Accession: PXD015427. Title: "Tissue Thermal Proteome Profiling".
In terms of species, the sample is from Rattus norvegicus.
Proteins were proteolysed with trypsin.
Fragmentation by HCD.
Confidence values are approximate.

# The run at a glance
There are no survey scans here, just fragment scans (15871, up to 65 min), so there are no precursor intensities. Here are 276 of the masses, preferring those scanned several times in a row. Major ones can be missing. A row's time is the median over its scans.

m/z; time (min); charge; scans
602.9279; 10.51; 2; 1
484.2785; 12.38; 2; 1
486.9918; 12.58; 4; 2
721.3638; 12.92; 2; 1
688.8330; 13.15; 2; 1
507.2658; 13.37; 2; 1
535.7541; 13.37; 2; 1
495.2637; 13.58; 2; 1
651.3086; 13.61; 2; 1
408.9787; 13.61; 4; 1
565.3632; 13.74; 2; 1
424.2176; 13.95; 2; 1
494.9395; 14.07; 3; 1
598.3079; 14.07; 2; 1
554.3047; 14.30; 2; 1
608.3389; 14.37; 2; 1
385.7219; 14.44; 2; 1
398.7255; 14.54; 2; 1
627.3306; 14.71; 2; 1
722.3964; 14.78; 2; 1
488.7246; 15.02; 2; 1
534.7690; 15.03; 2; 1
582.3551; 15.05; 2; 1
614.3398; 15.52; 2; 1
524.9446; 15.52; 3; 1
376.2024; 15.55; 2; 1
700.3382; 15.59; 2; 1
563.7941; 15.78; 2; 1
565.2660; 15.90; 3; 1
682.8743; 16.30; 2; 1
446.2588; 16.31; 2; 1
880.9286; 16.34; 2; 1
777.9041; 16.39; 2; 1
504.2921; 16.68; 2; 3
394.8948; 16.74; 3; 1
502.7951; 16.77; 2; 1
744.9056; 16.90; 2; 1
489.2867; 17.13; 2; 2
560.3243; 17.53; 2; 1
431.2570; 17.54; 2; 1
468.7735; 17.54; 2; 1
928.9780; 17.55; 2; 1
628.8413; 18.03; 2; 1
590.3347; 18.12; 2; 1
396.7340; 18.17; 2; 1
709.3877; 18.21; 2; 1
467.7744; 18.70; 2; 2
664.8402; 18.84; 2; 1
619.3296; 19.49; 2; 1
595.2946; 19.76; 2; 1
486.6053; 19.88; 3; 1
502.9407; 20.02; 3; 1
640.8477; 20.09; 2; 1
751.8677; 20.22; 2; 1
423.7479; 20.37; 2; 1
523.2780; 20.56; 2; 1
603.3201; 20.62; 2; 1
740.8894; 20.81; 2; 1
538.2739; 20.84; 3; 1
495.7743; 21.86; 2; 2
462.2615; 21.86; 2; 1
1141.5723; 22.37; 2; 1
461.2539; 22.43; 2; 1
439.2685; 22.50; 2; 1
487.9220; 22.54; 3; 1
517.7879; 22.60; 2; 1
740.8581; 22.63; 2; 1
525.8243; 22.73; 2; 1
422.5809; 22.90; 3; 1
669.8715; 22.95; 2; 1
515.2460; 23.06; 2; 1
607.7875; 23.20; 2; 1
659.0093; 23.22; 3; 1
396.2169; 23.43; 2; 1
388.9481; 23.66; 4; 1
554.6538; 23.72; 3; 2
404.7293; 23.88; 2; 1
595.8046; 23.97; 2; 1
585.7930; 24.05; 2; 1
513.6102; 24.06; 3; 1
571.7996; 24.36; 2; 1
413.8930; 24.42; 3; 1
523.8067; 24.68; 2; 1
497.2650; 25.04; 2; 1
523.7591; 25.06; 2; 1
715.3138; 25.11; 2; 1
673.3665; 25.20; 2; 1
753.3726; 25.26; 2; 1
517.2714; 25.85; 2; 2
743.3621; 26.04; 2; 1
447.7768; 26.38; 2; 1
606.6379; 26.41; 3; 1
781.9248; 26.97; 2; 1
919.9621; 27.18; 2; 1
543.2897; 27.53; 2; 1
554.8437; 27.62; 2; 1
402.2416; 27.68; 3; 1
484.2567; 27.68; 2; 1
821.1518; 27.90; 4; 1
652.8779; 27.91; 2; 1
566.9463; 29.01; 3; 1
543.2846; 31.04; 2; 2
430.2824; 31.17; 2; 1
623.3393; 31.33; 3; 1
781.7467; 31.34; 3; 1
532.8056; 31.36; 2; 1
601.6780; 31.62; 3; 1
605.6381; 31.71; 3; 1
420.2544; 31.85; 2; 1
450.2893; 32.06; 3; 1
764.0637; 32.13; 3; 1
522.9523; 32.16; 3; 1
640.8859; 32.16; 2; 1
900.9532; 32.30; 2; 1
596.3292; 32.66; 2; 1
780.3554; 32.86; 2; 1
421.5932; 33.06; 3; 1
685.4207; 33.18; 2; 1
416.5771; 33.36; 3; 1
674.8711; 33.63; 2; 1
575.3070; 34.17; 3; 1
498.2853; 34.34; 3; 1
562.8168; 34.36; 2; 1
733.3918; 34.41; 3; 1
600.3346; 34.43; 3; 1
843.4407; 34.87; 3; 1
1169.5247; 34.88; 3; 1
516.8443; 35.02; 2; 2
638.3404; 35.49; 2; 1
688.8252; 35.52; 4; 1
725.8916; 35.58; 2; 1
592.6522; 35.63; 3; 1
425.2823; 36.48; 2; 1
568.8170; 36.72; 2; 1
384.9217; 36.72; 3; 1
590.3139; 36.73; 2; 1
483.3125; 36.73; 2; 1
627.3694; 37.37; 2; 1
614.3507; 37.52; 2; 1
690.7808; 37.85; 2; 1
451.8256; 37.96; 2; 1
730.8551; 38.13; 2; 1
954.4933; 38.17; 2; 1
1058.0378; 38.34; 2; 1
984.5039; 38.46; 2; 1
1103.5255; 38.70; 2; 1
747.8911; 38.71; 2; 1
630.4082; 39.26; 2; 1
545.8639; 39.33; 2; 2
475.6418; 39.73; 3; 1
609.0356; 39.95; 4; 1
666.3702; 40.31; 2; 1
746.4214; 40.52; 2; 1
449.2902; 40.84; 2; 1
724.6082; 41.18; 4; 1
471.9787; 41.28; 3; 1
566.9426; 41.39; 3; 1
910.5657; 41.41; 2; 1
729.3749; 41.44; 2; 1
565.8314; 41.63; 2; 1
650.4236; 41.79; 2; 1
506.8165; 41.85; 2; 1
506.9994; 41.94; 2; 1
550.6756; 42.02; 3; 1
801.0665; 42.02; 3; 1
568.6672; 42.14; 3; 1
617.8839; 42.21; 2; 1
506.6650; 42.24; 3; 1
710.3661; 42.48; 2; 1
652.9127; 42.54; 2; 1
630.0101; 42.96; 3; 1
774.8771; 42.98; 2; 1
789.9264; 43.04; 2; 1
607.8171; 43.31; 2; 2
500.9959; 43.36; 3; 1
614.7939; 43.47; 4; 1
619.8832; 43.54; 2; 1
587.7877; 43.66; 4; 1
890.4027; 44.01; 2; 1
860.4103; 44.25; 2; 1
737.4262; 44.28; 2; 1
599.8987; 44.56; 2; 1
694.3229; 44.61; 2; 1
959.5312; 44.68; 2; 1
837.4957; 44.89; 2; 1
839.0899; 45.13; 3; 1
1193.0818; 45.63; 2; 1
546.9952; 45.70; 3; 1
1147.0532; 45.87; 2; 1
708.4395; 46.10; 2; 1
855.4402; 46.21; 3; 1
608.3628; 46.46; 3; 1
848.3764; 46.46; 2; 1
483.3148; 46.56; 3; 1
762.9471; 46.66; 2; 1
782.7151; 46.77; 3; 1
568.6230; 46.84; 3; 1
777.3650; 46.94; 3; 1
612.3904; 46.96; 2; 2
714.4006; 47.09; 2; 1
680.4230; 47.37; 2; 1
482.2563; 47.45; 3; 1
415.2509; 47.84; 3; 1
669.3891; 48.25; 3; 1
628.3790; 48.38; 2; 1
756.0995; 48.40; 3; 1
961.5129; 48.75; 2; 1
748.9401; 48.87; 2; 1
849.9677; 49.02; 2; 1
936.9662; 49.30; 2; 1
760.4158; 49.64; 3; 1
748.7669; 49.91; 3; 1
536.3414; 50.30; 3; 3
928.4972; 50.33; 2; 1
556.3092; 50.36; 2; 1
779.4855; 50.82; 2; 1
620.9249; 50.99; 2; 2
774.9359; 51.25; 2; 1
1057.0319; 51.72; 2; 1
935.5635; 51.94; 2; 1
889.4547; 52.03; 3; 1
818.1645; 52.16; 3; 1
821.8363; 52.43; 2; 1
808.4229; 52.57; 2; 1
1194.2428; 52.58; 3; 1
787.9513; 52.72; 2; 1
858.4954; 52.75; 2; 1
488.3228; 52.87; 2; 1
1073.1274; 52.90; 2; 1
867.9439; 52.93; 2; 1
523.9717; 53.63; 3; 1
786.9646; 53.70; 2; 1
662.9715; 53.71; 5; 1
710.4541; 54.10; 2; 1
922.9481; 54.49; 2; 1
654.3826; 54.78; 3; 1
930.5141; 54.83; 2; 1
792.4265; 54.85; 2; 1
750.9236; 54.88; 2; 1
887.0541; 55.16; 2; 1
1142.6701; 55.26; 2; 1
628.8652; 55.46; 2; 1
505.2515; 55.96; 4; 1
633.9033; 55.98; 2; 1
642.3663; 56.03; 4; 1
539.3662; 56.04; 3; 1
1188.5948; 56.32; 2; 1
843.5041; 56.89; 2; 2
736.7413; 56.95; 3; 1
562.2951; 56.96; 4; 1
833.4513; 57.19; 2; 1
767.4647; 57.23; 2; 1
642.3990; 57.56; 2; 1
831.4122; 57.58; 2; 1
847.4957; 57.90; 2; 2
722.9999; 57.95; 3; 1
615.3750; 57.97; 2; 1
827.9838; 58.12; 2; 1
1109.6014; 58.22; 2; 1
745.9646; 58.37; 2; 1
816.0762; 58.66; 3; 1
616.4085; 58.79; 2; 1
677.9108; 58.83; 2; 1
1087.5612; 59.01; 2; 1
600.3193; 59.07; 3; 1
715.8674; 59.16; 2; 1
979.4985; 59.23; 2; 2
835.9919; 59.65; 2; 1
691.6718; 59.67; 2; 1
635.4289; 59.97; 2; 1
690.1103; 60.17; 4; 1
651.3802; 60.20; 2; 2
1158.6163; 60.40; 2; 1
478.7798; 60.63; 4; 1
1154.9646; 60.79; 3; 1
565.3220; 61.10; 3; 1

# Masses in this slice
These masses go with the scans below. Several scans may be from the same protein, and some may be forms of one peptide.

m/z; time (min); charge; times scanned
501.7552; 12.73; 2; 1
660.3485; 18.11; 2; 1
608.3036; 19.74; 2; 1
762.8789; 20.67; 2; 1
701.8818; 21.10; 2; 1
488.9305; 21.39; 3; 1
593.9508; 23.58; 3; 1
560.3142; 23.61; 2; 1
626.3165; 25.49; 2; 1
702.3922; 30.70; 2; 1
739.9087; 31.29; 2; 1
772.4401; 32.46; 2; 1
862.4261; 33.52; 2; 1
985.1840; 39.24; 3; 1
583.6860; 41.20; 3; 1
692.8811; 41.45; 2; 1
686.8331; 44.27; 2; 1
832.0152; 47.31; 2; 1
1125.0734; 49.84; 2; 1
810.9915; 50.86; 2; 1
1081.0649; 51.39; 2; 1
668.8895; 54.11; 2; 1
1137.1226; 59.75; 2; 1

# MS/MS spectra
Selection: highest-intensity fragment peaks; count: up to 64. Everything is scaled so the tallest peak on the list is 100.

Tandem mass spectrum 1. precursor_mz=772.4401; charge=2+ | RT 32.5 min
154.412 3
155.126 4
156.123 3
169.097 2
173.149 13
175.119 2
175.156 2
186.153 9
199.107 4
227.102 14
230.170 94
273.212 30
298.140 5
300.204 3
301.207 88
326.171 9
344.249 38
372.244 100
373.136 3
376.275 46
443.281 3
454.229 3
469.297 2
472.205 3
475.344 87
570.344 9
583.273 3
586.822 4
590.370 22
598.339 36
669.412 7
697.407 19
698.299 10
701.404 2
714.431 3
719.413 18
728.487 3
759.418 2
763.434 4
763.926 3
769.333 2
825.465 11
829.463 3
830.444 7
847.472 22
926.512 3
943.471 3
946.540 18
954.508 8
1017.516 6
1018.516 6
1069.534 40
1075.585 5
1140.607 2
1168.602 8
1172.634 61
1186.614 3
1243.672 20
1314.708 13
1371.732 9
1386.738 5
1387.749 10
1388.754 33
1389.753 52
Ranked matches:
1) (+229.16)-AAPEVQEDVK(+229.16) (confidence 99%)
Ions assigned:
- int AP, 169.097
- int PE-CO, 199.107
- int PE, 227.102
- cleaved tag, 230.170
- a1, 273.212
- int APE, 298.140
- b1, 301.207
- int PEV, 326.171
- a2, 344.249
- b2, 372.244
- int QED, 373.136
- y1, 376.275
- int PEVQ, 454.229
- b3, 469.297
- int VQED, 472.205
- y2, 475.344
- a4, 570.344
- int PEVQE, 583.273
- y8^2+, 586.822
- y3, 590.370
- b4, 598.339
- a5, 669.412
- b5, 697.407
- int PEVQED, 698.299
- y4-H2O, 701.404
- y4, 719.413
- precursor-H2O^2+, 763.434
- precursor-NH3^2+, 763.926
- b6, 825.465
- y5-H2O, 829.463
- y5-NH3, 830.444
- y5, 847.472
- a7, 926.512
- y6, 946.540
- b7, 954.508
- b8, 1069.534
- y7, 1075.585
- a9, 1140.607
- b9, 1168.602
- y8, 1172.634
- y9, 1243.672

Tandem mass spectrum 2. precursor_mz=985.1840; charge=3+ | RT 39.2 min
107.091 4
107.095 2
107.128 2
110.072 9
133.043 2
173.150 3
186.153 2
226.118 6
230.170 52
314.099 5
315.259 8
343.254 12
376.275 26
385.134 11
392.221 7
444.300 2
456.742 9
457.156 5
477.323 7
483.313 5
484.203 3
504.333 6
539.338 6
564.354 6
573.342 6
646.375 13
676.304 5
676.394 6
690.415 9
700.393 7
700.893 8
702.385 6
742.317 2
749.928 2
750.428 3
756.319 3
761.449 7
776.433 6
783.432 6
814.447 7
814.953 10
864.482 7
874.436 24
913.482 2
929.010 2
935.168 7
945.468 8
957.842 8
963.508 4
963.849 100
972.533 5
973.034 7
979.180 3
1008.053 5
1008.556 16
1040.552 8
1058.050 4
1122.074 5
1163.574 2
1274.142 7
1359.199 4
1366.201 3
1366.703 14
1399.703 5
Ranked matches:
1) (+229.16)-LTEEGDAPK(+229.16)VEVQEEEM(+15.99)STK(+229.16) via the M+1 peak (confidence 95%)
Ions assigned:
- cleaved tag, 230.170
- a1, 315.259
- b1, 343.254
- y1, 376.275
- b2, 444.300
- y2, 477.323
- y3, 564.354
- b3, 573.342
- b9^2+, 700.393
- b9^2+ isotope, 700.893
- b4, 702.385
- b10^2+, 749.928
- b10^2+ isotope, 750.428
- y5-CH4SO, 776.433
- b11^2+, 814.447
- b11^2+ isotope, 814.953
- b6, 874.436
- b7, 945.468
- precursor-CH4SO^3+, 963.508
- precursor-CH4SO^3+ isotope, 963.849
- precursor-NH3^3+, 979.180

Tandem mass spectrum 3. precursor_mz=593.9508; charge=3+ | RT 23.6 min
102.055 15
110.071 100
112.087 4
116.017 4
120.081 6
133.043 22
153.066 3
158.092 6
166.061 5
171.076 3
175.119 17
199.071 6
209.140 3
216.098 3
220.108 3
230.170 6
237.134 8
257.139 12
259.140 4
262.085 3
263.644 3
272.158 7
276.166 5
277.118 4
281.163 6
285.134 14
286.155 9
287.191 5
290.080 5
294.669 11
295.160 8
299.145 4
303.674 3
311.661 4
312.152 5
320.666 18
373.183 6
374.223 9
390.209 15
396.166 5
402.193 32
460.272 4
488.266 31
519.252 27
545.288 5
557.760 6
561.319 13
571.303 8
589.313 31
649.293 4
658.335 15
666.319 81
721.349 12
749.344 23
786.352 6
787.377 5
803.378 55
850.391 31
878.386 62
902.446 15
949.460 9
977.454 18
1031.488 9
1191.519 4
Ranked matches:
1) (+229.16)-GSNTC(+57.02)EVHFENTR (confidence 99%)
Ions assigned:
- immonium E, 102.055
- immonium H, 110.071
- immonium R-NH3, 112.087
- immonium F, 120.081
- immonium C(cam), 133.043
- y1-NH3, 158.092
- y1, 175.119
- int VH-CO, 209.140
- int NT, 216.098
- cleaved tag, 230.170
- int VH, 237.134
- int HF-CO, 257.139
- y2-NH3, 259.140
- int TC(+57.02), 262.085
- y2, 276.166
- int FE, 277.118
- int HF, 285.134
- b1, 287.191
- int C(+57.02)E, 290.080
- y3-NH3, 373.183
- b2, 374.223
- y3, 390.209
- y6^2+, 402.193
- a3, 460.272
- b3, 488.266
- y4, 519.252
- b8^2+, 557.760
- a4, 561.319
- b4-H2O, 571.303
- b4, 589.313
- y5-NH3, 649.293
- y5, 666.319
- a5, 721.349
- b5, 749.344
- y6-NH3, 786.352
- y6, 803.378
- a6, 850.391
- b6, 878.386
- y7, 902.446
- a7, 949.460
- b7, 977.454
- y8, 1031.488
- y9, 1191.519

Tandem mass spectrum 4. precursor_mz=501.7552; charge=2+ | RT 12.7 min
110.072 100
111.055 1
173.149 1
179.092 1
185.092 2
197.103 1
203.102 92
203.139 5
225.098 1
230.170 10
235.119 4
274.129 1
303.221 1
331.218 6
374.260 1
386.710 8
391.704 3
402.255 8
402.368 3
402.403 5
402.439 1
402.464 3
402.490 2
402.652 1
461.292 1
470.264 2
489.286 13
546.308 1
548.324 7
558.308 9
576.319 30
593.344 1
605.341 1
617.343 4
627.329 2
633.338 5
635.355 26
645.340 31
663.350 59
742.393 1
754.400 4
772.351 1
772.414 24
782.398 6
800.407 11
Ranked matches:
1) (+229.16)-TASSSHPS (confidence 99%)
Ions assigned:
- immonium H, 110.072
- y2-H2O, 185.092
- int SH-CO, 197.103
- y2, 203.102
- int SH, 225.098
- cleaved tag, 230.170
- int HP, 235.119
- a1, 303.221
- b1, 331.218
- a2, 374.260
- b6-H2O^2+, 391.704
- b2, 402.255
- a3, 461.292
- b3, 489.286
- a4, 548.324
- b4-H2O, 558.308
- b4, 576.319
- a5, 635.355
- b5-H2O, 645.340
- b5, 663.350
- a6, 772.414
- b6-H2O, 782.398
- b6, 800.407

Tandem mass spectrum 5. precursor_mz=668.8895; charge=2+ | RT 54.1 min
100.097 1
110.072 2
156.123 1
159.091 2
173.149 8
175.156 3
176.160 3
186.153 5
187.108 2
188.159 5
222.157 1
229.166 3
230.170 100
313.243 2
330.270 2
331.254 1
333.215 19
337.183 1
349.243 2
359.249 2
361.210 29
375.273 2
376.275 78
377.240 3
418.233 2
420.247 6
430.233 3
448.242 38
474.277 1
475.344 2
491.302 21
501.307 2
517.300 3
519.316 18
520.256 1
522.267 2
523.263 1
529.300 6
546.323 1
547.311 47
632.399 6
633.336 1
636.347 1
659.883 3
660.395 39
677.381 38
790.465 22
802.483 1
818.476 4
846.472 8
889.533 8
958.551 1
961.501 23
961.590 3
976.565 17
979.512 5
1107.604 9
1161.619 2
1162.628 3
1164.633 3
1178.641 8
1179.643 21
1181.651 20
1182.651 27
Ranked matches:
1) (+229.16)-MSVIWDK(+229.16) (confidence 99%)
Ions assigned:
- immonium W, 159.091
- int SV, 187.108
- cleaved tag, 230.170
- a1, 333.215
- y1-NH3, 359.249
- b1, 361.210
- y1, 376.275
- a2, 420.247
- b2-H2O, 430.233
- b2, 448.242
- y2-NH3, 474.277
- y2, 491.302
- a3, 519.316
- b3-H2O, 529.300
- b3, 547.311
- a4, 632.399
- precursor-H2O^2+, 659.883
- b4, 660.395
- y3, 677.381
- y4, 790.465
- a5, 818.476
- b5, 846.472
- y5, 889.533
- y6-H2O, 958.551
- b6, 961.501
- y6, 976.565

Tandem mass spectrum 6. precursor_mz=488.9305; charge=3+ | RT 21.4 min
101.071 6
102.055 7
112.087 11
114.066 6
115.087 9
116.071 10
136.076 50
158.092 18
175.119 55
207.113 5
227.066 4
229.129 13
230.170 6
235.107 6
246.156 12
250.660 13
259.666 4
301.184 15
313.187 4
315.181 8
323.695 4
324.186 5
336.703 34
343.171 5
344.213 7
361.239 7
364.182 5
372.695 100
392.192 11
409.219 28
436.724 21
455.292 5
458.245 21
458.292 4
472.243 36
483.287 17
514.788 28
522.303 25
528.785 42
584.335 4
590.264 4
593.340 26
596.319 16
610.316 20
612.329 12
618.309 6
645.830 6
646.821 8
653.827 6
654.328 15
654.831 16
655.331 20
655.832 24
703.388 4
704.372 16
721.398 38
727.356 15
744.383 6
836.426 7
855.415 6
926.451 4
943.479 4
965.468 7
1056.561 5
Ranked matches:
1) (+229.16)-GGREDQALYAR (confidence 99%)
Ions assigned:
- immonium Q, 101.071
- immonium E, 102.055
- immonium R-NH3, 112.087
- immonium Y, 136.076
- y1-NH3, 158.092
- y1, 175.119
- int YA-CO, 207.113
- y2-NH3, 229.129
- cleaved tag, 230.170
- int YA, 235.107
- y2, 246.156
- b3^2+, 250.660
- int QAL, 313.187
- b4^2+, 315.181
- int GRE, 343.171
- b2, 344.213
- b5-NH3^2+, 364.182
- b5^2+, 372.695
- y3-NH3, 392.192
- y3, 409.219
- b6^2+, 436.724
- b7^2+, 472.243
- b3-NH3, 483.287
- y4, 522.303
- b8^2+, 528.785
- y5, 593.340
- b9^2+, 610.316
- b4-NH3, 612.329
- b10^2+, 645.830
- y6-NH3, 704.372
- y6, 721.398
- b5-NH3, 727.356
- b5, 744.383
- y7, 836.426
- b6-NH3, 855.415
- b7-NH3, 926.451
- b7, 943.479
- y8, 965.468
- b8, 1056.561

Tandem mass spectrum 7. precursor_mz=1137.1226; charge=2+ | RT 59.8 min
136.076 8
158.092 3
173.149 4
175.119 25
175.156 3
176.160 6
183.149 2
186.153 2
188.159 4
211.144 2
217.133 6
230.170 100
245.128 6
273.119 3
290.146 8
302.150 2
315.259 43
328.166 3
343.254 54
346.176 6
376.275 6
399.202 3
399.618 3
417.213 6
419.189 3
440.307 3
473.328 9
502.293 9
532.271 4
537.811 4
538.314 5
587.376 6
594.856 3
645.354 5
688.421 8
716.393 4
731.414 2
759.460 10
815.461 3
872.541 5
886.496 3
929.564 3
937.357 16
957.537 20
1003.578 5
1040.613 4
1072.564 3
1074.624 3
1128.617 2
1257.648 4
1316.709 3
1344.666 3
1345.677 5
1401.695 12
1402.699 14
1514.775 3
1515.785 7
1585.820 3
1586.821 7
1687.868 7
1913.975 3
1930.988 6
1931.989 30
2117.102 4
Ranked matches:
1) (+229.16)-LPFTALGSGQDAAVALLEDR (confidence 99%)
Ions assigned:
- y1-NH3, 158.092
- y1, 175.119
- int PF-CO, 217.133
- cleaved tag, 230.170
- int PF, 245.128
- y2-NH3, 273.119
- y2, 290.146
- a1, 315.259
- int PFT-H2O, 328.166
- b1, 343.254
- int PFT, 346.176
- int PFTA, 417.213
- y3, 419.189
- b2, 440.307
- y4, 532.271
- b3, 587.376
- y5, 645.354
- b4, 688.421
- y6, 716.393
- b5, 759.460
- y7, 815.461
- b6, 872.541
- y8, 886.496
- b7, 929.564
- y9, 957.537
- y10, 1072.564
- precursor-NH3^2+, 1128.617
- y12, 1257.648
- b11, 1316.709
- y13, 1344.666
- y14, 1401.695
- y14 isotope, 1402.699
- y15, 1514.775
- y16, 1585.820
- y19-NH3, 1913.975
- y19, 1930.988

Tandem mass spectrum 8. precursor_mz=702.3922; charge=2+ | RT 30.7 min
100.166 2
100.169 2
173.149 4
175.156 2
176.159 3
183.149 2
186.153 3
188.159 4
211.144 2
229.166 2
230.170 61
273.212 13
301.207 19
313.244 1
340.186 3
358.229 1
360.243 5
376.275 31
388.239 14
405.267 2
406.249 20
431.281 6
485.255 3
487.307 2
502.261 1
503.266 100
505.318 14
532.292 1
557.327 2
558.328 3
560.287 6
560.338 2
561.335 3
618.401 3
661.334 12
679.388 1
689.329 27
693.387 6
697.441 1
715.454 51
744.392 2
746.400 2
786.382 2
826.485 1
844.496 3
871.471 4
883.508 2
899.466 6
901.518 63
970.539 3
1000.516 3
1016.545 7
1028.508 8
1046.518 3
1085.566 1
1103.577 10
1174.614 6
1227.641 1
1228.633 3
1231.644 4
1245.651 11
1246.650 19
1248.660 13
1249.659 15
Ranked matches:
1) (+229.16)-ASN(+0.98)GEPLEK(+229.16) (confidence 99%)
Ions assigned:
- int PL-CO, 183.149
- int PL, 211.144
- cleaved tag, 230.170
- a1, 273.212
- b1, 301.207
- int EPL, 340.186
- y4^2+, 358.229
- a2, 360.243
- y1, 376.275
- b2, 388.239
- b3-H2O, 485.255
- y2-H2O, 487.307
- b3, 503.266
- y2, 505.318
- a4, 532.292
- b4, 560.287
- y3, 618.401
- a5, 661.334
- b5, 689.329
- precursor-H2O^2+, 693.387
- y4-H2O, 697.441
- y4, 715.454
- b6, 786.382
- y5-H2O, 826.485
- y5, 844.496
- a7, 871.471
- y6-H2O, 883.508
- b7, 899.466
- y6, 901.518
- a8, 1000.516
- y7, 1016.545
- b8, 1028.508
- y8-H2O, 1085.566
- y8, 1103.577

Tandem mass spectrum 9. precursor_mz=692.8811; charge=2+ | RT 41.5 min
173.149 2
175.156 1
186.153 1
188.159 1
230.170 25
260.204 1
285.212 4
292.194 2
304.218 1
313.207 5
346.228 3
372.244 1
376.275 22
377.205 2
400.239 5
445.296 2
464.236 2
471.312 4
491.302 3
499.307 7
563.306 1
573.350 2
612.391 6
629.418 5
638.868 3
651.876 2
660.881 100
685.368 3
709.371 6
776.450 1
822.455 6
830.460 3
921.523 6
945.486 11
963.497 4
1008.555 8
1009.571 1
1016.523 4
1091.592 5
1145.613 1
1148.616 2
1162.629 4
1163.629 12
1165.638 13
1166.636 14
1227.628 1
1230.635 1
Ranked matches:
1) (+229.16)-M(+15.99)SVIW(+31.99)DK(+229.16) (confidence 90%)
Ions assigned:
- cleaved tag, 230.170
- y1, 376.275
- b1, 377.205
- b2-CH4SO, 400.239
- b2, 464.236
- y2, 491.302
- b3-CH4SO, 499.307
- b3, 563.306
- b4-CH4SO, 612.391
- precursor-CH4SO^2+, 660.881
- y3, 709.371
- y4, 822.455
- b5-CH4SO, 830.460
- y5, 921.523
- b6-CH4SO, 945.486
- y6, 1008.555

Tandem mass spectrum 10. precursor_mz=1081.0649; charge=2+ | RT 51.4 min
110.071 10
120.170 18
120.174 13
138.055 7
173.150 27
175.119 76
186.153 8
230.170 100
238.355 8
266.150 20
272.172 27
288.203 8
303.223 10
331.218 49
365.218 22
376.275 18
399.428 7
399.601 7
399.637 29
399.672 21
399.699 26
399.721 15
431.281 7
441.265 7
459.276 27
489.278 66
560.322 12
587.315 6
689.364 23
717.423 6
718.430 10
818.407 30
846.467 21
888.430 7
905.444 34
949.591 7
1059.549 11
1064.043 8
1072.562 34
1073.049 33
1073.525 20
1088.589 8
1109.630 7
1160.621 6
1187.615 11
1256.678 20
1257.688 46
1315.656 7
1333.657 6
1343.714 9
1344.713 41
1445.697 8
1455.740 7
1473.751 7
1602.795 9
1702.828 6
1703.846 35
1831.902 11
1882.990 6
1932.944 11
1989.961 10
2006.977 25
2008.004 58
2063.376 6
Ranked matches:
1) (+229.16)-TQTEESPALEELQTSLR (confidence 99%)
Ions assigned:
- y1, 175.119
- cleaved tag, 230.170
- y2, 288.203
- a1, 303.223
- b1, 331.218
- a2, 431.281
- b2-H2O, 441.265
- b2, 459.276
- b3, 560.322
- y5-NH3, 587.315
- b4, 689.364
- y6, 717.423
- b5, 818.407
- y7, 846.467
- b6, 905.444
- b8, 1073.525
- y9, 1088.589
- y11, 1256.678
- b10, 1315.656
- y12, 1343.714
- y13-NH3, 1455.740
- y15, 1702.828

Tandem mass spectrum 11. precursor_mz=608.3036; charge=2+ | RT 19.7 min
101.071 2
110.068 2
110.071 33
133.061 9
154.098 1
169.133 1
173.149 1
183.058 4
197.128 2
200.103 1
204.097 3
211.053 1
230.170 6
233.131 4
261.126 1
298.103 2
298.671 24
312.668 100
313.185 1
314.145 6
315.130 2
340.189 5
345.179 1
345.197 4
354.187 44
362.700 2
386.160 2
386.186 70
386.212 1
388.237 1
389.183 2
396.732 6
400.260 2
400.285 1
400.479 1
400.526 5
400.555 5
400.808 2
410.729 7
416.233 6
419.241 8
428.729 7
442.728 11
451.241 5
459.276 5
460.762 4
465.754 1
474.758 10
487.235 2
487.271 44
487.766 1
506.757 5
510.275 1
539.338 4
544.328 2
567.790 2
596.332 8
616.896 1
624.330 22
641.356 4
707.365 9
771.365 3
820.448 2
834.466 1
Ranked matches:
1) (+229.16)-DAAHM(+15.99)LQAN (confidence 99%)
Ions assigned:
- immonium Q, 101.071
- immonium H, 110.071
- y1, 133.061
- int QA, 200.103
- y2, 204.097
- cleaved tag, 230.170
- int M(+15.99)L-CO, 233.131
- int M(+15.99)L, 261.126
- b4^2+, 312.668
- int LQA, 313.185
- y3-H2O, 314.145
- y3-NH3, 315.130
- b1, 345.197
- b5^2+, 386.186
- a2, 388.237
- int M(+15.99)LQ, 389.183
- b2, 416.233
- b6^2+, 442.728
- a3, 459.276
- b3, 487.271
- b7^2+, 506.757
- a4, 596.332
- b4, 624.330
- b5-CH4SO, 707.365
- b5, 771.365
- b6-CH4SO, 820.448

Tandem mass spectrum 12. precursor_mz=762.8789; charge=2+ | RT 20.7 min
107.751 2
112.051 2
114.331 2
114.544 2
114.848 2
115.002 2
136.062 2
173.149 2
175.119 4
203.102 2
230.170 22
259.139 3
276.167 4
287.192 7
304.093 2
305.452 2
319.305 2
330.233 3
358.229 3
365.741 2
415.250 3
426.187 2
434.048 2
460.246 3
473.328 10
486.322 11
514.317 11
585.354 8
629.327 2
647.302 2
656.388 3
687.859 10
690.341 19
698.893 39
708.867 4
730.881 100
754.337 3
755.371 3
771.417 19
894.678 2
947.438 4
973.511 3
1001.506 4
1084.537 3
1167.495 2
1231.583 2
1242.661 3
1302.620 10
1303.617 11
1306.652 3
Ranked matches:
1) (+229.16)-GAGVAADTEM(+15.99)TTR (confidence 99%)
Ions assigned:
- y1, 175.119
- cleaved tag, 230.170
- y2-NH3, 259.139
- y2, 276.167
- b1, 287.192
- a2, 330.233
- b2, 358.229
- b3, 415.250
- y4-CH4SO, 460.246
- a4, 486.322
- b4, 514.317
- b5, 585.354
- b6, 656.388
- y6-CH4SO, 690.341
- precursor-CH4SO^2+, 730.881
- y6, 754.337
- b7, 771.417
- y9-CH4SO, 947.438
- a9, 973.511
- b9, 1001.506
- b10-CH4SO, 1084.537
- b11-H2O, 1231.583

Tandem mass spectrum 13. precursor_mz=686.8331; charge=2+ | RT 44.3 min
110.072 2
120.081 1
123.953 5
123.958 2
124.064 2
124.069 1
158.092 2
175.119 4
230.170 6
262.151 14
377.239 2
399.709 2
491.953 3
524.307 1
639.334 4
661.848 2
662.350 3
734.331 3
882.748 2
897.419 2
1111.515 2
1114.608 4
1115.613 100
Ranked matches:
1) (+229.16)-FFN(+0.98)EEVDSR (confidence 99%)
Ions assigned:
- immonium F, 120.081
- y1-NH3, 158.092
- y1, 175.119
- cleaved tag, 230.170
- y2, 262.151
- b1, 377.239
- b2, 524.307
- b3, 639.334
- y6, 734.331
- b5, 897.419
- b7, 1111.515

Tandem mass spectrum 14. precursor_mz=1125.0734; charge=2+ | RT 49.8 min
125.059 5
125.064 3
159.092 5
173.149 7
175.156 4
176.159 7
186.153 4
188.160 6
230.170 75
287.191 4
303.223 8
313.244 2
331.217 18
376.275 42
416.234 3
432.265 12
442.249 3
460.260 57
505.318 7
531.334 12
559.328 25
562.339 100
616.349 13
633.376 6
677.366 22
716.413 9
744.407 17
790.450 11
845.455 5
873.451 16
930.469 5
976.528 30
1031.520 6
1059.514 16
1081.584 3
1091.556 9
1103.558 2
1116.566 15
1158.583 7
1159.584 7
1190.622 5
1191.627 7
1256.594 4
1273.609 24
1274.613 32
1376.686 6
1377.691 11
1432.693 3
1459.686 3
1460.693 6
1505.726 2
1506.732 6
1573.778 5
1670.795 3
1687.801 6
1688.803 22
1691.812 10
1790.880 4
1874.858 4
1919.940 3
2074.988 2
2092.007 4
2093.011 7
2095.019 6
Ranked matches:
1) (+229.16)-TEVGQEGEVDWLDGEK(+229.16) (confidence 99%)
Ions assigned:
- immonium W, 159.092
- cleaved tag, 230.170
- a1, 303.223
- b1, 331.217
- y1, 376.275
- a2, 432.265
- b2-H2O, 442.249
- b2, 460.260
- y2, 505.318
- a3, 531.334
- b3, 559.328
- y3, 562.339
- b4, 616.349
- y4, 677.366
- a5, 716.413
- b5, 744.407
- y5, 790.450
- a6, 845.455
- b6, 873.451
- b7, 930.469
- y6, 976.528
- a8, 1031.520
- b8, 1059.514
- y7, 1091.556
- b9, 1158.583
- b9 isotope, 1159.584
- y8, 1190.622
- y8 isotope, 1191.627
- b10-NH3, 1256.594
- b10, 1273.609
- b10 isotope, 1274.613
- y10, 1376.686
- b11, 1459.686
- b11 isotope, 1460.693
- y11, 1505.726
- b13, 1687.801

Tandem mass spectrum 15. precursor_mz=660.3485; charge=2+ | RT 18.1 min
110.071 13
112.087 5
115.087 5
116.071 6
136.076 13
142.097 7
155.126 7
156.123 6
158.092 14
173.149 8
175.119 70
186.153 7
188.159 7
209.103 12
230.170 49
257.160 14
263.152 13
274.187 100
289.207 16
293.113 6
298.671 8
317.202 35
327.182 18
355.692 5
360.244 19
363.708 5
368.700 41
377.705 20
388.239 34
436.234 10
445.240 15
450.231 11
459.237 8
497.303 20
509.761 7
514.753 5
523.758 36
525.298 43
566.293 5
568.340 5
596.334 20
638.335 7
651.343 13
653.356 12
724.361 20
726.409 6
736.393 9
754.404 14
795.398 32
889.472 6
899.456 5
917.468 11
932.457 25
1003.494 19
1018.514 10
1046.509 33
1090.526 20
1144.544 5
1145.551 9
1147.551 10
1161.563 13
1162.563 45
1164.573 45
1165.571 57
Ranked matches:
1) (+229.16)-SAHAGTYEVR (confidence 99%)
Ions assigned:
- immonium H, 110.071
- immonium R-NH3, 112.087
- immonium Y, 136.076
- y1-NH3, 158.092
- y1, 175.119
- int AH, 209.103
- cleaved tag, 230.170
- y2-NH3, 257.160
- y2, 274.187
- a1, 289.207
- int YE, 293.113
- b1, 317.202
- b5^2+, 327.182
- a2, 360.244
- b6-H2O^2+, 368.700
- b6^2+, 377.705
- b2, 388.239
- b7-H2O^2+, 450.231
- b7^2+, 459.237
- a3, 497.303
- b8-H2O^2+, 514.753
- b8^2+, 523.758
- b3, 525.298
- y4, 566.293
- a4, 568.340
- b4, 596.334
- precursor-H2O^2+, 651.343
- b5, 653.356
- y6, 724.361
- a6, 726.409
- b6-H2O, 736.393
- b6, 754.404
- y7, 795.398
- a7, 889.472
- b7-H2O, 899.456
- b7, 917.468
- y8, 932.457
- y9, 1003.494
- a8, 1018.514
- b8, 1046.509

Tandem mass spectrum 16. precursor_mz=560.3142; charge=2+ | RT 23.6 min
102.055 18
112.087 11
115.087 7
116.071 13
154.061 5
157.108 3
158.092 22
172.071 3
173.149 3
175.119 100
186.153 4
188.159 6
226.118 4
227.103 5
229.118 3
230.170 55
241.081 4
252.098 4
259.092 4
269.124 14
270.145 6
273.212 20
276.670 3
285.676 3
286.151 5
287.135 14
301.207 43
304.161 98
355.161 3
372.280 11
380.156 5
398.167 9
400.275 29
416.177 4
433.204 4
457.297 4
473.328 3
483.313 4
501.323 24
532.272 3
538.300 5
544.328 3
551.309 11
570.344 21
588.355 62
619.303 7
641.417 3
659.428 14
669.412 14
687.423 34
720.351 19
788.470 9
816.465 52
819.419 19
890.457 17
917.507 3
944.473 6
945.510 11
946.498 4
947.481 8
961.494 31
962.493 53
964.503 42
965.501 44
Ranked matches:
1) (+229.16)-AVTSVEER (confidence 99%)
Ions assigned:
- immonium E, 102.055
- immonium R-NH3, 112.087
- y1-H2O, 157.108
- y1-NH3, 158.092
- y1, 175.119
- int VE, 229.118
- cleaved tag, 230.170
- int EE-H2O, 241.081
- int EE, 259.092
- a1, 273.212
- y2-H2O, 286.151
- y2-NH3, 287.135
- b1, 301.207
- y2, 304.161
- a2, 372.280
- b2, 400.275
- y3-NH3, 416.177
- y3, 433.204
- a3, 473.328
- b3-H2O, 483.313
- b3, 501.323
- y4, 532.272
- precursor-H2O^2+, 551.309
- b4-H2O, 570.344
- b4, 588.355
- y5, 619.303
- a5, 659.428
- b5-H2O, 669.412
- b5, 687.423
- y6, 720.351
- a6, 788.470
- b6, 816.465
- y7, 819.419
- a7, 917.507
- b7, 945.510

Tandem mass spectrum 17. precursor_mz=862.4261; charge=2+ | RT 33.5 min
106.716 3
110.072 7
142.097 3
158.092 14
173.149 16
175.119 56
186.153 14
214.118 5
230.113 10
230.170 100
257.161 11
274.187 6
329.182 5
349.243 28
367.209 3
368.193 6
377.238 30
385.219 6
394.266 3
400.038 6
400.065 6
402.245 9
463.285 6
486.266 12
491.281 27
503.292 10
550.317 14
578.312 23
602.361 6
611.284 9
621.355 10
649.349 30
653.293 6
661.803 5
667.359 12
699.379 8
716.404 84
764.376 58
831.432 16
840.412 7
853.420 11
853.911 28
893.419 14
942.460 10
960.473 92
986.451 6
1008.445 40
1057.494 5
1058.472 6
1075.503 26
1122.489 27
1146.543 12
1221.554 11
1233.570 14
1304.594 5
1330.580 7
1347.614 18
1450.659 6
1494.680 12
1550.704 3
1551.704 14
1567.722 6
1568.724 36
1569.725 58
Ranked matches:
1) (+229.16)-FNSAN(+0.98)EDNVTQVR (confidence 99%)
Ions assigned:
- y1-NH3, 158.092
- y1, 175.119
- int NV, 214.118
- int TQ, 230.113
- cleaved tag, 230.170
- y2-NH3, 257.161
- y2, 274.187
- int VTQ, 329.182
- a1, 349.243
- b1, 377.238
- y3-NH3, 385.219
- y3, 402.245
- a2, 463.285
- y4-NH3, 486.266
- b2, 491.281
- y4, 503.292
- a3, 550.317
- b3, 578.312
- y5, 602.361
- a4, 621.355
- b4, 649.349
- y6-NH3, 699.379
- y6, 716.404
- b5, 764.376
- y7, 831.432
- precursor-H2O^2+, 853.420
- precursor-NH3^2+, 853.911
- b6, 893.419
- y8-H2O, 942.460
- y8, 960.473
- b7, 1008.445
- y9-H2O, 1057.494
- y9-NH3, 1058.472
- y9, 1075.503
- b8, 1122.489
- y10, 1146.543
- b9, 1221.554
- y11, 1233.570
- b10-H2O, 1304.594
- y12-NH3, 1330.580
- y12, 1347.614
- b11, 1450.659

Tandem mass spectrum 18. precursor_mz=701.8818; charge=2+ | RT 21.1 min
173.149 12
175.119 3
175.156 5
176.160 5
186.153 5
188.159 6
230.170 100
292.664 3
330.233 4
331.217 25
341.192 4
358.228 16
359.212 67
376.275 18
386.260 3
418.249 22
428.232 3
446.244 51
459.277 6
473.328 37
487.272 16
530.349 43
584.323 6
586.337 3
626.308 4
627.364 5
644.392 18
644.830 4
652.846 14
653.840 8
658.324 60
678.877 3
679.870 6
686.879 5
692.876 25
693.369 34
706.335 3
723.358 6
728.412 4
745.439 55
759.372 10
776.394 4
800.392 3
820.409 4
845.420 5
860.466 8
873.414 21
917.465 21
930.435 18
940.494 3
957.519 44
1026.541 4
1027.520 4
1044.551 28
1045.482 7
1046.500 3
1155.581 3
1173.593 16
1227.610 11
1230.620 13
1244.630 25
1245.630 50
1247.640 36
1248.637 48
Ranked matches:
1) (+229.16)-ESPDTNGPK(+229.16) (confidence 99%)
Ions assigned:
- cleaved tag, 230.170
- a1, 331.217
- b1, 359.212
- y1, 376.275
- a2, 418.249
- b2-H2O, 428.232
- b2, 446.244
- y2, 473.328
- y3, 530.349
- y4-NH3, 627.364
- y4, 644.392
- b4, 658.324
- precursor-H2O^2+, 692.876
- precursor-NH3^2+, 693.369
- y5-NH3, 728.412
- y5, 745.439
- b5, 759.372
- a6, 845.420
- y6, 860.466
- b6, 873.414
- b7, 930.435
- y7-NH3, 940.494
- y7, 957.519
- y8-H2O, 1026.541
- y8-NH3, 1027.520
- y8, 1044.551
Looks chimeric with: (+229.16)-QEPPPPPPC(+57.02)R, 2+, precursor 702.37. Ions: y1 175.119, b2 487.272, b3 584.323, y5 626.308, y6 723.358, y7 820.409, y8 917.465, y9 1046.500

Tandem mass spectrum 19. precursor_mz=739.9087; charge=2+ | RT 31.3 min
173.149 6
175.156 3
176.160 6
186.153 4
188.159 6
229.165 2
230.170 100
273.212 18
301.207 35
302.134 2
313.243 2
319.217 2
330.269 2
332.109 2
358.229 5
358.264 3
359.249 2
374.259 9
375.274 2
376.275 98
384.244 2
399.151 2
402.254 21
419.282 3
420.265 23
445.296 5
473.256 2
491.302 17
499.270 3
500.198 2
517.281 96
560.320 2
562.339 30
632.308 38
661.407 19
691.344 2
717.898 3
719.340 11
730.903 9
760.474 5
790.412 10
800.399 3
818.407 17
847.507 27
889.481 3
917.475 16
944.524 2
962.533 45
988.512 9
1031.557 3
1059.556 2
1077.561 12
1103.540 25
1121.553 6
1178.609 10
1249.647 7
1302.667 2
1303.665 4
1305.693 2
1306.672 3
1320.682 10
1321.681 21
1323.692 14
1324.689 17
Ranked matches:
1) (+229.16)-ATN(+0.98)DSVVADK(+229.16) (confidence 99%)
Ions assigned:
- cleaved tag, 230.170
- a1, 273.212
- b1, 301.207
- int DSV, 302.134
- int TN(+0.98)D, 332.109
- y1-H2O, 358.264
- y1-NH3, 359.249
- a2, 374.259
- y1, 376.275
- b2-H2O, 384.244
- b2, 402.254
- y7-NH3^2+, 473.256
- y2, 491.302
- b3-H2O, 499.270
- b3, 517.281
- y3, 562.339
- b4, 632.308
- y4, 661.407
- a5, 691.344
- b5, 719.340
- precursor-H2O^2+, 730.903
- y5, 760.474
- a6, 790.412
- b6-H2O, 800.399
- b6, 818.407
- y6, 847.507
- a7, 889.481
- b7, 917.475
- y7-H2O, 944.524
- y7, 962.533
- b8, 988.512
- y8-H2O, 1059.556
- y8, 1077.561
- b9, 1103.540
- y9, 1178.609

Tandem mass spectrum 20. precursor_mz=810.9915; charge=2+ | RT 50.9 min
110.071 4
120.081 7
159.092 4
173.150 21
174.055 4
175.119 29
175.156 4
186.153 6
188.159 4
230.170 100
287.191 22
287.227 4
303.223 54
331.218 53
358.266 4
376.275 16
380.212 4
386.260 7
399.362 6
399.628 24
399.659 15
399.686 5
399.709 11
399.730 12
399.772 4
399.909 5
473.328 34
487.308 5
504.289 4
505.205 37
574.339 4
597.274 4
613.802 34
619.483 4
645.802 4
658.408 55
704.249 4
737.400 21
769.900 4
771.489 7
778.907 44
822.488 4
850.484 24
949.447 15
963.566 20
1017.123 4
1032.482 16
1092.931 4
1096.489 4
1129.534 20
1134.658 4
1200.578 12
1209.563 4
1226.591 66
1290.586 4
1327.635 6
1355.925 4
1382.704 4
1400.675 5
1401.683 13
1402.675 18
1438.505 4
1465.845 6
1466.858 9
Ranked matches:
1) (+229.16)-GVTSYLLPGQK(+229.16) (confidence 99%)
Ions assigned:
- cleaved tag, 230.170
- b1, 287.191
- a2, 358.266
- y1, 376.275
- b2, 386.260
- b3, 487.308
- b4, 574.339
- y4, 658.408
- b5, 737.400
- y5, 771.489
- a6, 822.488
- b6, 850.484
- b7, 963.566
- y8, 1134.658

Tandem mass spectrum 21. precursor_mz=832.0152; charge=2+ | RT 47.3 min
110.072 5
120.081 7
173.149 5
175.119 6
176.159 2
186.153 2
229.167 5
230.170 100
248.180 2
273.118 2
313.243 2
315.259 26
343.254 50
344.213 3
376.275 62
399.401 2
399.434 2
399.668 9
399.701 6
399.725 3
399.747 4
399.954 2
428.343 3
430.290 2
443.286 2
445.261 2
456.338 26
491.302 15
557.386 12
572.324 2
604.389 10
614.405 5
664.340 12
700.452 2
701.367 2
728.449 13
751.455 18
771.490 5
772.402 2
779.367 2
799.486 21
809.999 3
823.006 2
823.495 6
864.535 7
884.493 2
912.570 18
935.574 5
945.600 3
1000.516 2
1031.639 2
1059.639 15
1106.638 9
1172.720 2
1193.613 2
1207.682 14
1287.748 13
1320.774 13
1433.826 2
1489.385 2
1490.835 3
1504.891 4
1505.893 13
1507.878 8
Ranked matches:
1) (+229.16)-IITGNALFIDK(+229.16) (confidence 99%)
Ions assigned:
- immonium F, 120.081
- cleaved tag, 230.170
- int TGN, 273.118
- a1, 315.259
- b1, 343.254
- y1, 376.275
- a2, 428.343
- b2, 456.338
- y2, 491.302
- b3, 557.386
- y3, 604.389
- b4, 614.405
- a5, 700.452
- b5, 728.449
- y4, 751.455
- a6, 771.490
- b6, 799.486
- precursor-H2O^2+, 823.006
- precursor-NH3^2+, 823.495
- y5, 864.535
- b7, 912.570
- y6, 935.574
- a8, 1031.639
- b8, 1059.639
- y8, 1106.638
- b9, 1172.720
- y9, 1207.682
- b10, 1287.748
- y10, 1320.774

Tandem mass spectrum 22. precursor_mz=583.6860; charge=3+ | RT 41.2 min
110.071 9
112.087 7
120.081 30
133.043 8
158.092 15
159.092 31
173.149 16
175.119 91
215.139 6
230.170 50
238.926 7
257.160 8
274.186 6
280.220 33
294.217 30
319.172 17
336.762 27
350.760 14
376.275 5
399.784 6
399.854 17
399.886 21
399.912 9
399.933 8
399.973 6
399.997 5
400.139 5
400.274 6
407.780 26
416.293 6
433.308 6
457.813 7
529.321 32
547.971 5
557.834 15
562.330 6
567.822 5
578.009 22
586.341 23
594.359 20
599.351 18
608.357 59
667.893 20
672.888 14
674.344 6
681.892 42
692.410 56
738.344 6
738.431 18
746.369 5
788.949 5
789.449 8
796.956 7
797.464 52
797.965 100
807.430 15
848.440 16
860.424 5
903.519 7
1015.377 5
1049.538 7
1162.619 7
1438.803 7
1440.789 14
Ranked matches:
1) (+229.16)-K(+229.16)INQDGTFLVR (confidence 99%)
Ions assigned:
- immonium R-NH3, 112.087
- immonium F, 120.081
- y1-NH3, 158.092
- y1, 175.119
- cleaved tag, 230.170
- y2-NH3, 257.160
- y2, 274.186
- b1^2+, 294.217
- b2^2+, 350.760
- b3^2+, 407.780
- b5^2+, 529.321
- b6^2+, 557.834
- precursor-NH3^3+, 578.009
- b7-H2O^2+, 599.351
- b7^2+, 608.357
- b8-H2O^2+, 672.888
- b8^2+, 681.892
- y6, 692.410
- b9^2+, 738.431
- y7, 807.430
- y9, 1049.538
- y10, 1162.619

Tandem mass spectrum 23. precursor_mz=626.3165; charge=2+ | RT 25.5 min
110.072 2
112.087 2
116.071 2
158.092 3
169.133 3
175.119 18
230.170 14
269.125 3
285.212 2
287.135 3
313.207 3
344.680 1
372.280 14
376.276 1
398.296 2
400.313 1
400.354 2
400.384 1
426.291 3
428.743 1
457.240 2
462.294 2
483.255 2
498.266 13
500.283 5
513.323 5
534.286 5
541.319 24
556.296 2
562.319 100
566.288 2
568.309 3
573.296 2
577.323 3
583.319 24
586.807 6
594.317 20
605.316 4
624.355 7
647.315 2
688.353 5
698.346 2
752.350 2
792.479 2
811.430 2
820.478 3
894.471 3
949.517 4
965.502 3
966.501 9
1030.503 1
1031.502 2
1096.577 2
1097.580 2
Ranked matches:
1) (+229.16)-M(+15.99)IDM(+15.99)PVER (confidence 90%)
Ions assigned:
- immonium R-NH3, 112.087
- y1-NH3, 158.092
- y1, 175.119
- cleaved tag, 230.170
- y2-NH3, 287.135
- b2-CH4SO, 426.291
- a2, 462.294
- y4-NH3, 483.255
- y4, 500.283
- b3-CH4SO, 541.319
- a3, 577.323
- y5-CH4SO, 583.319
- precursor-CH4SO^2+, 594.317
- b3, 605.316
- y5, 647.315
- b4-CH4SO, 688.353
- y6-CH4SO, 698.346
- b4, 752.350
- y7-CH4SO, 811.430

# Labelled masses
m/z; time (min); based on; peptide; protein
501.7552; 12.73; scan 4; (+229.16)-TASSSHPS; Dnph1 (or a close relative)
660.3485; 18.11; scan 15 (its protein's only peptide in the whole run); (+229.16)-SAHAGTYEVR; Ssr4 (rests on one peptide)
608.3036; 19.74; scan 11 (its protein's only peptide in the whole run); (+229.16)-DAAHM(+15.99)LQAN; Spag7 (rests on one peptide)
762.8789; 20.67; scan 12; (+229.16)-GAGVAADTEM(+15.99)TTR; Psmb10
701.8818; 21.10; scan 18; (+229.16)-ESPDTNGPK(+229.16); Akap12
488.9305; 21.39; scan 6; (+229.16)-GGREDQALYAR; Dnph1
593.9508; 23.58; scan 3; (+229.16)-GSNTC(+57.02)EVHFENTR; Acad9
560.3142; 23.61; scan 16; (+229.16)-AVTSVEER; Akap12
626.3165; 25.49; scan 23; (+229.16)-M(+15.99)IDM(+15.99)PVER; Rnps1
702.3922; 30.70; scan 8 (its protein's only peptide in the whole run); (+229.16)-ASN(+0.98)GEPLEK(+229.16); Mien1 (rests on one peptide)
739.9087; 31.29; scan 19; (+229.16)-ATN(+0.98)DSVVADK(+229.16); Psmb10
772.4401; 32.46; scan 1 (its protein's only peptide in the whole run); (+229.16)-AAPEVQEDVK(+229.16); Alas2 (rests on one peptide)
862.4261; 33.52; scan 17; (+229.16)-FNSAN(+0.98)EDNVTQVR; Cat
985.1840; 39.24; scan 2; (+229.16)-LTEEGDAPK(+229.16)VEVQEEEM(+15.99)STK(+229.16) via the M+1 peak; Akap12
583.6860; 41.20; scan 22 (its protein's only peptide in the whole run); (+229.16)-K(+229.16)INQDGTFLVR; Lcp2 (rests on one peptide)
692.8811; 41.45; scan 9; (+229.16)-M(+15.99)SVIW(+31.99)DK(+229.16); Dpysl2 (or a close relative)
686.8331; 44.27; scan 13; (+229.16)-FFN(+0.98)EEVDSR; Acad9
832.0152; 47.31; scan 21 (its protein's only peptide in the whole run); (+229.16)-IITGNALFIDK(+229.16); Serpina3m (rests on one peptide)
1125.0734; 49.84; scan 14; (+229.16)-TEVGQEGEVDWLDGEK(+229.16); Akap12
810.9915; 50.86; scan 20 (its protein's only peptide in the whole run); (+229.16)-GVTSYLLPGQK(+229.16); Fam120b (rests on one peptide)
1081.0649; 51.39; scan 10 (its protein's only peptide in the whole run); (+229.16)-TQTEESPALEELQTSLR; Tor4a (rests on one peptide)
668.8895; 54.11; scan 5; (+229.16)-MSVIWDK(+229.16); Dpysl2 (or a close relative)
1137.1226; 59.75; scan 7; (+229.16)-LPFTALGSGQDAAVALLEDR; Psmb10

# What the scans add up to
- Scans 2, 14, 16 and 18: 4 peptides of A-kinase anchor protein 12 (Akap12, Q5QD51). These scans cover residues 882-889, 1229-1244 and 1636-1664 of its 1687 residues.
- Scans 3 and 13: 2 peptides of Complex I assembly factor ACAD9, mitochondrial (Acad9, B1WC61). These scans cover residues 81-89 and 271-283 of its 625 residues.
- Scans 4 and 6: 2 peptides of 5-hydroxymethyl-dUMP N-hydrolase (Dnph1, O35820). These scans cover residues 20-30 and 155-162 of its 163 residues. 1 of the peptides could also come from a close relative.
- Scans 7, 12 and 19: 3 peptides of Proteasome subunit beta type-10 (Psmb10, Q4KM35). These scans cover residues 59-68, 84-96 and 161-180 of its 273 residues.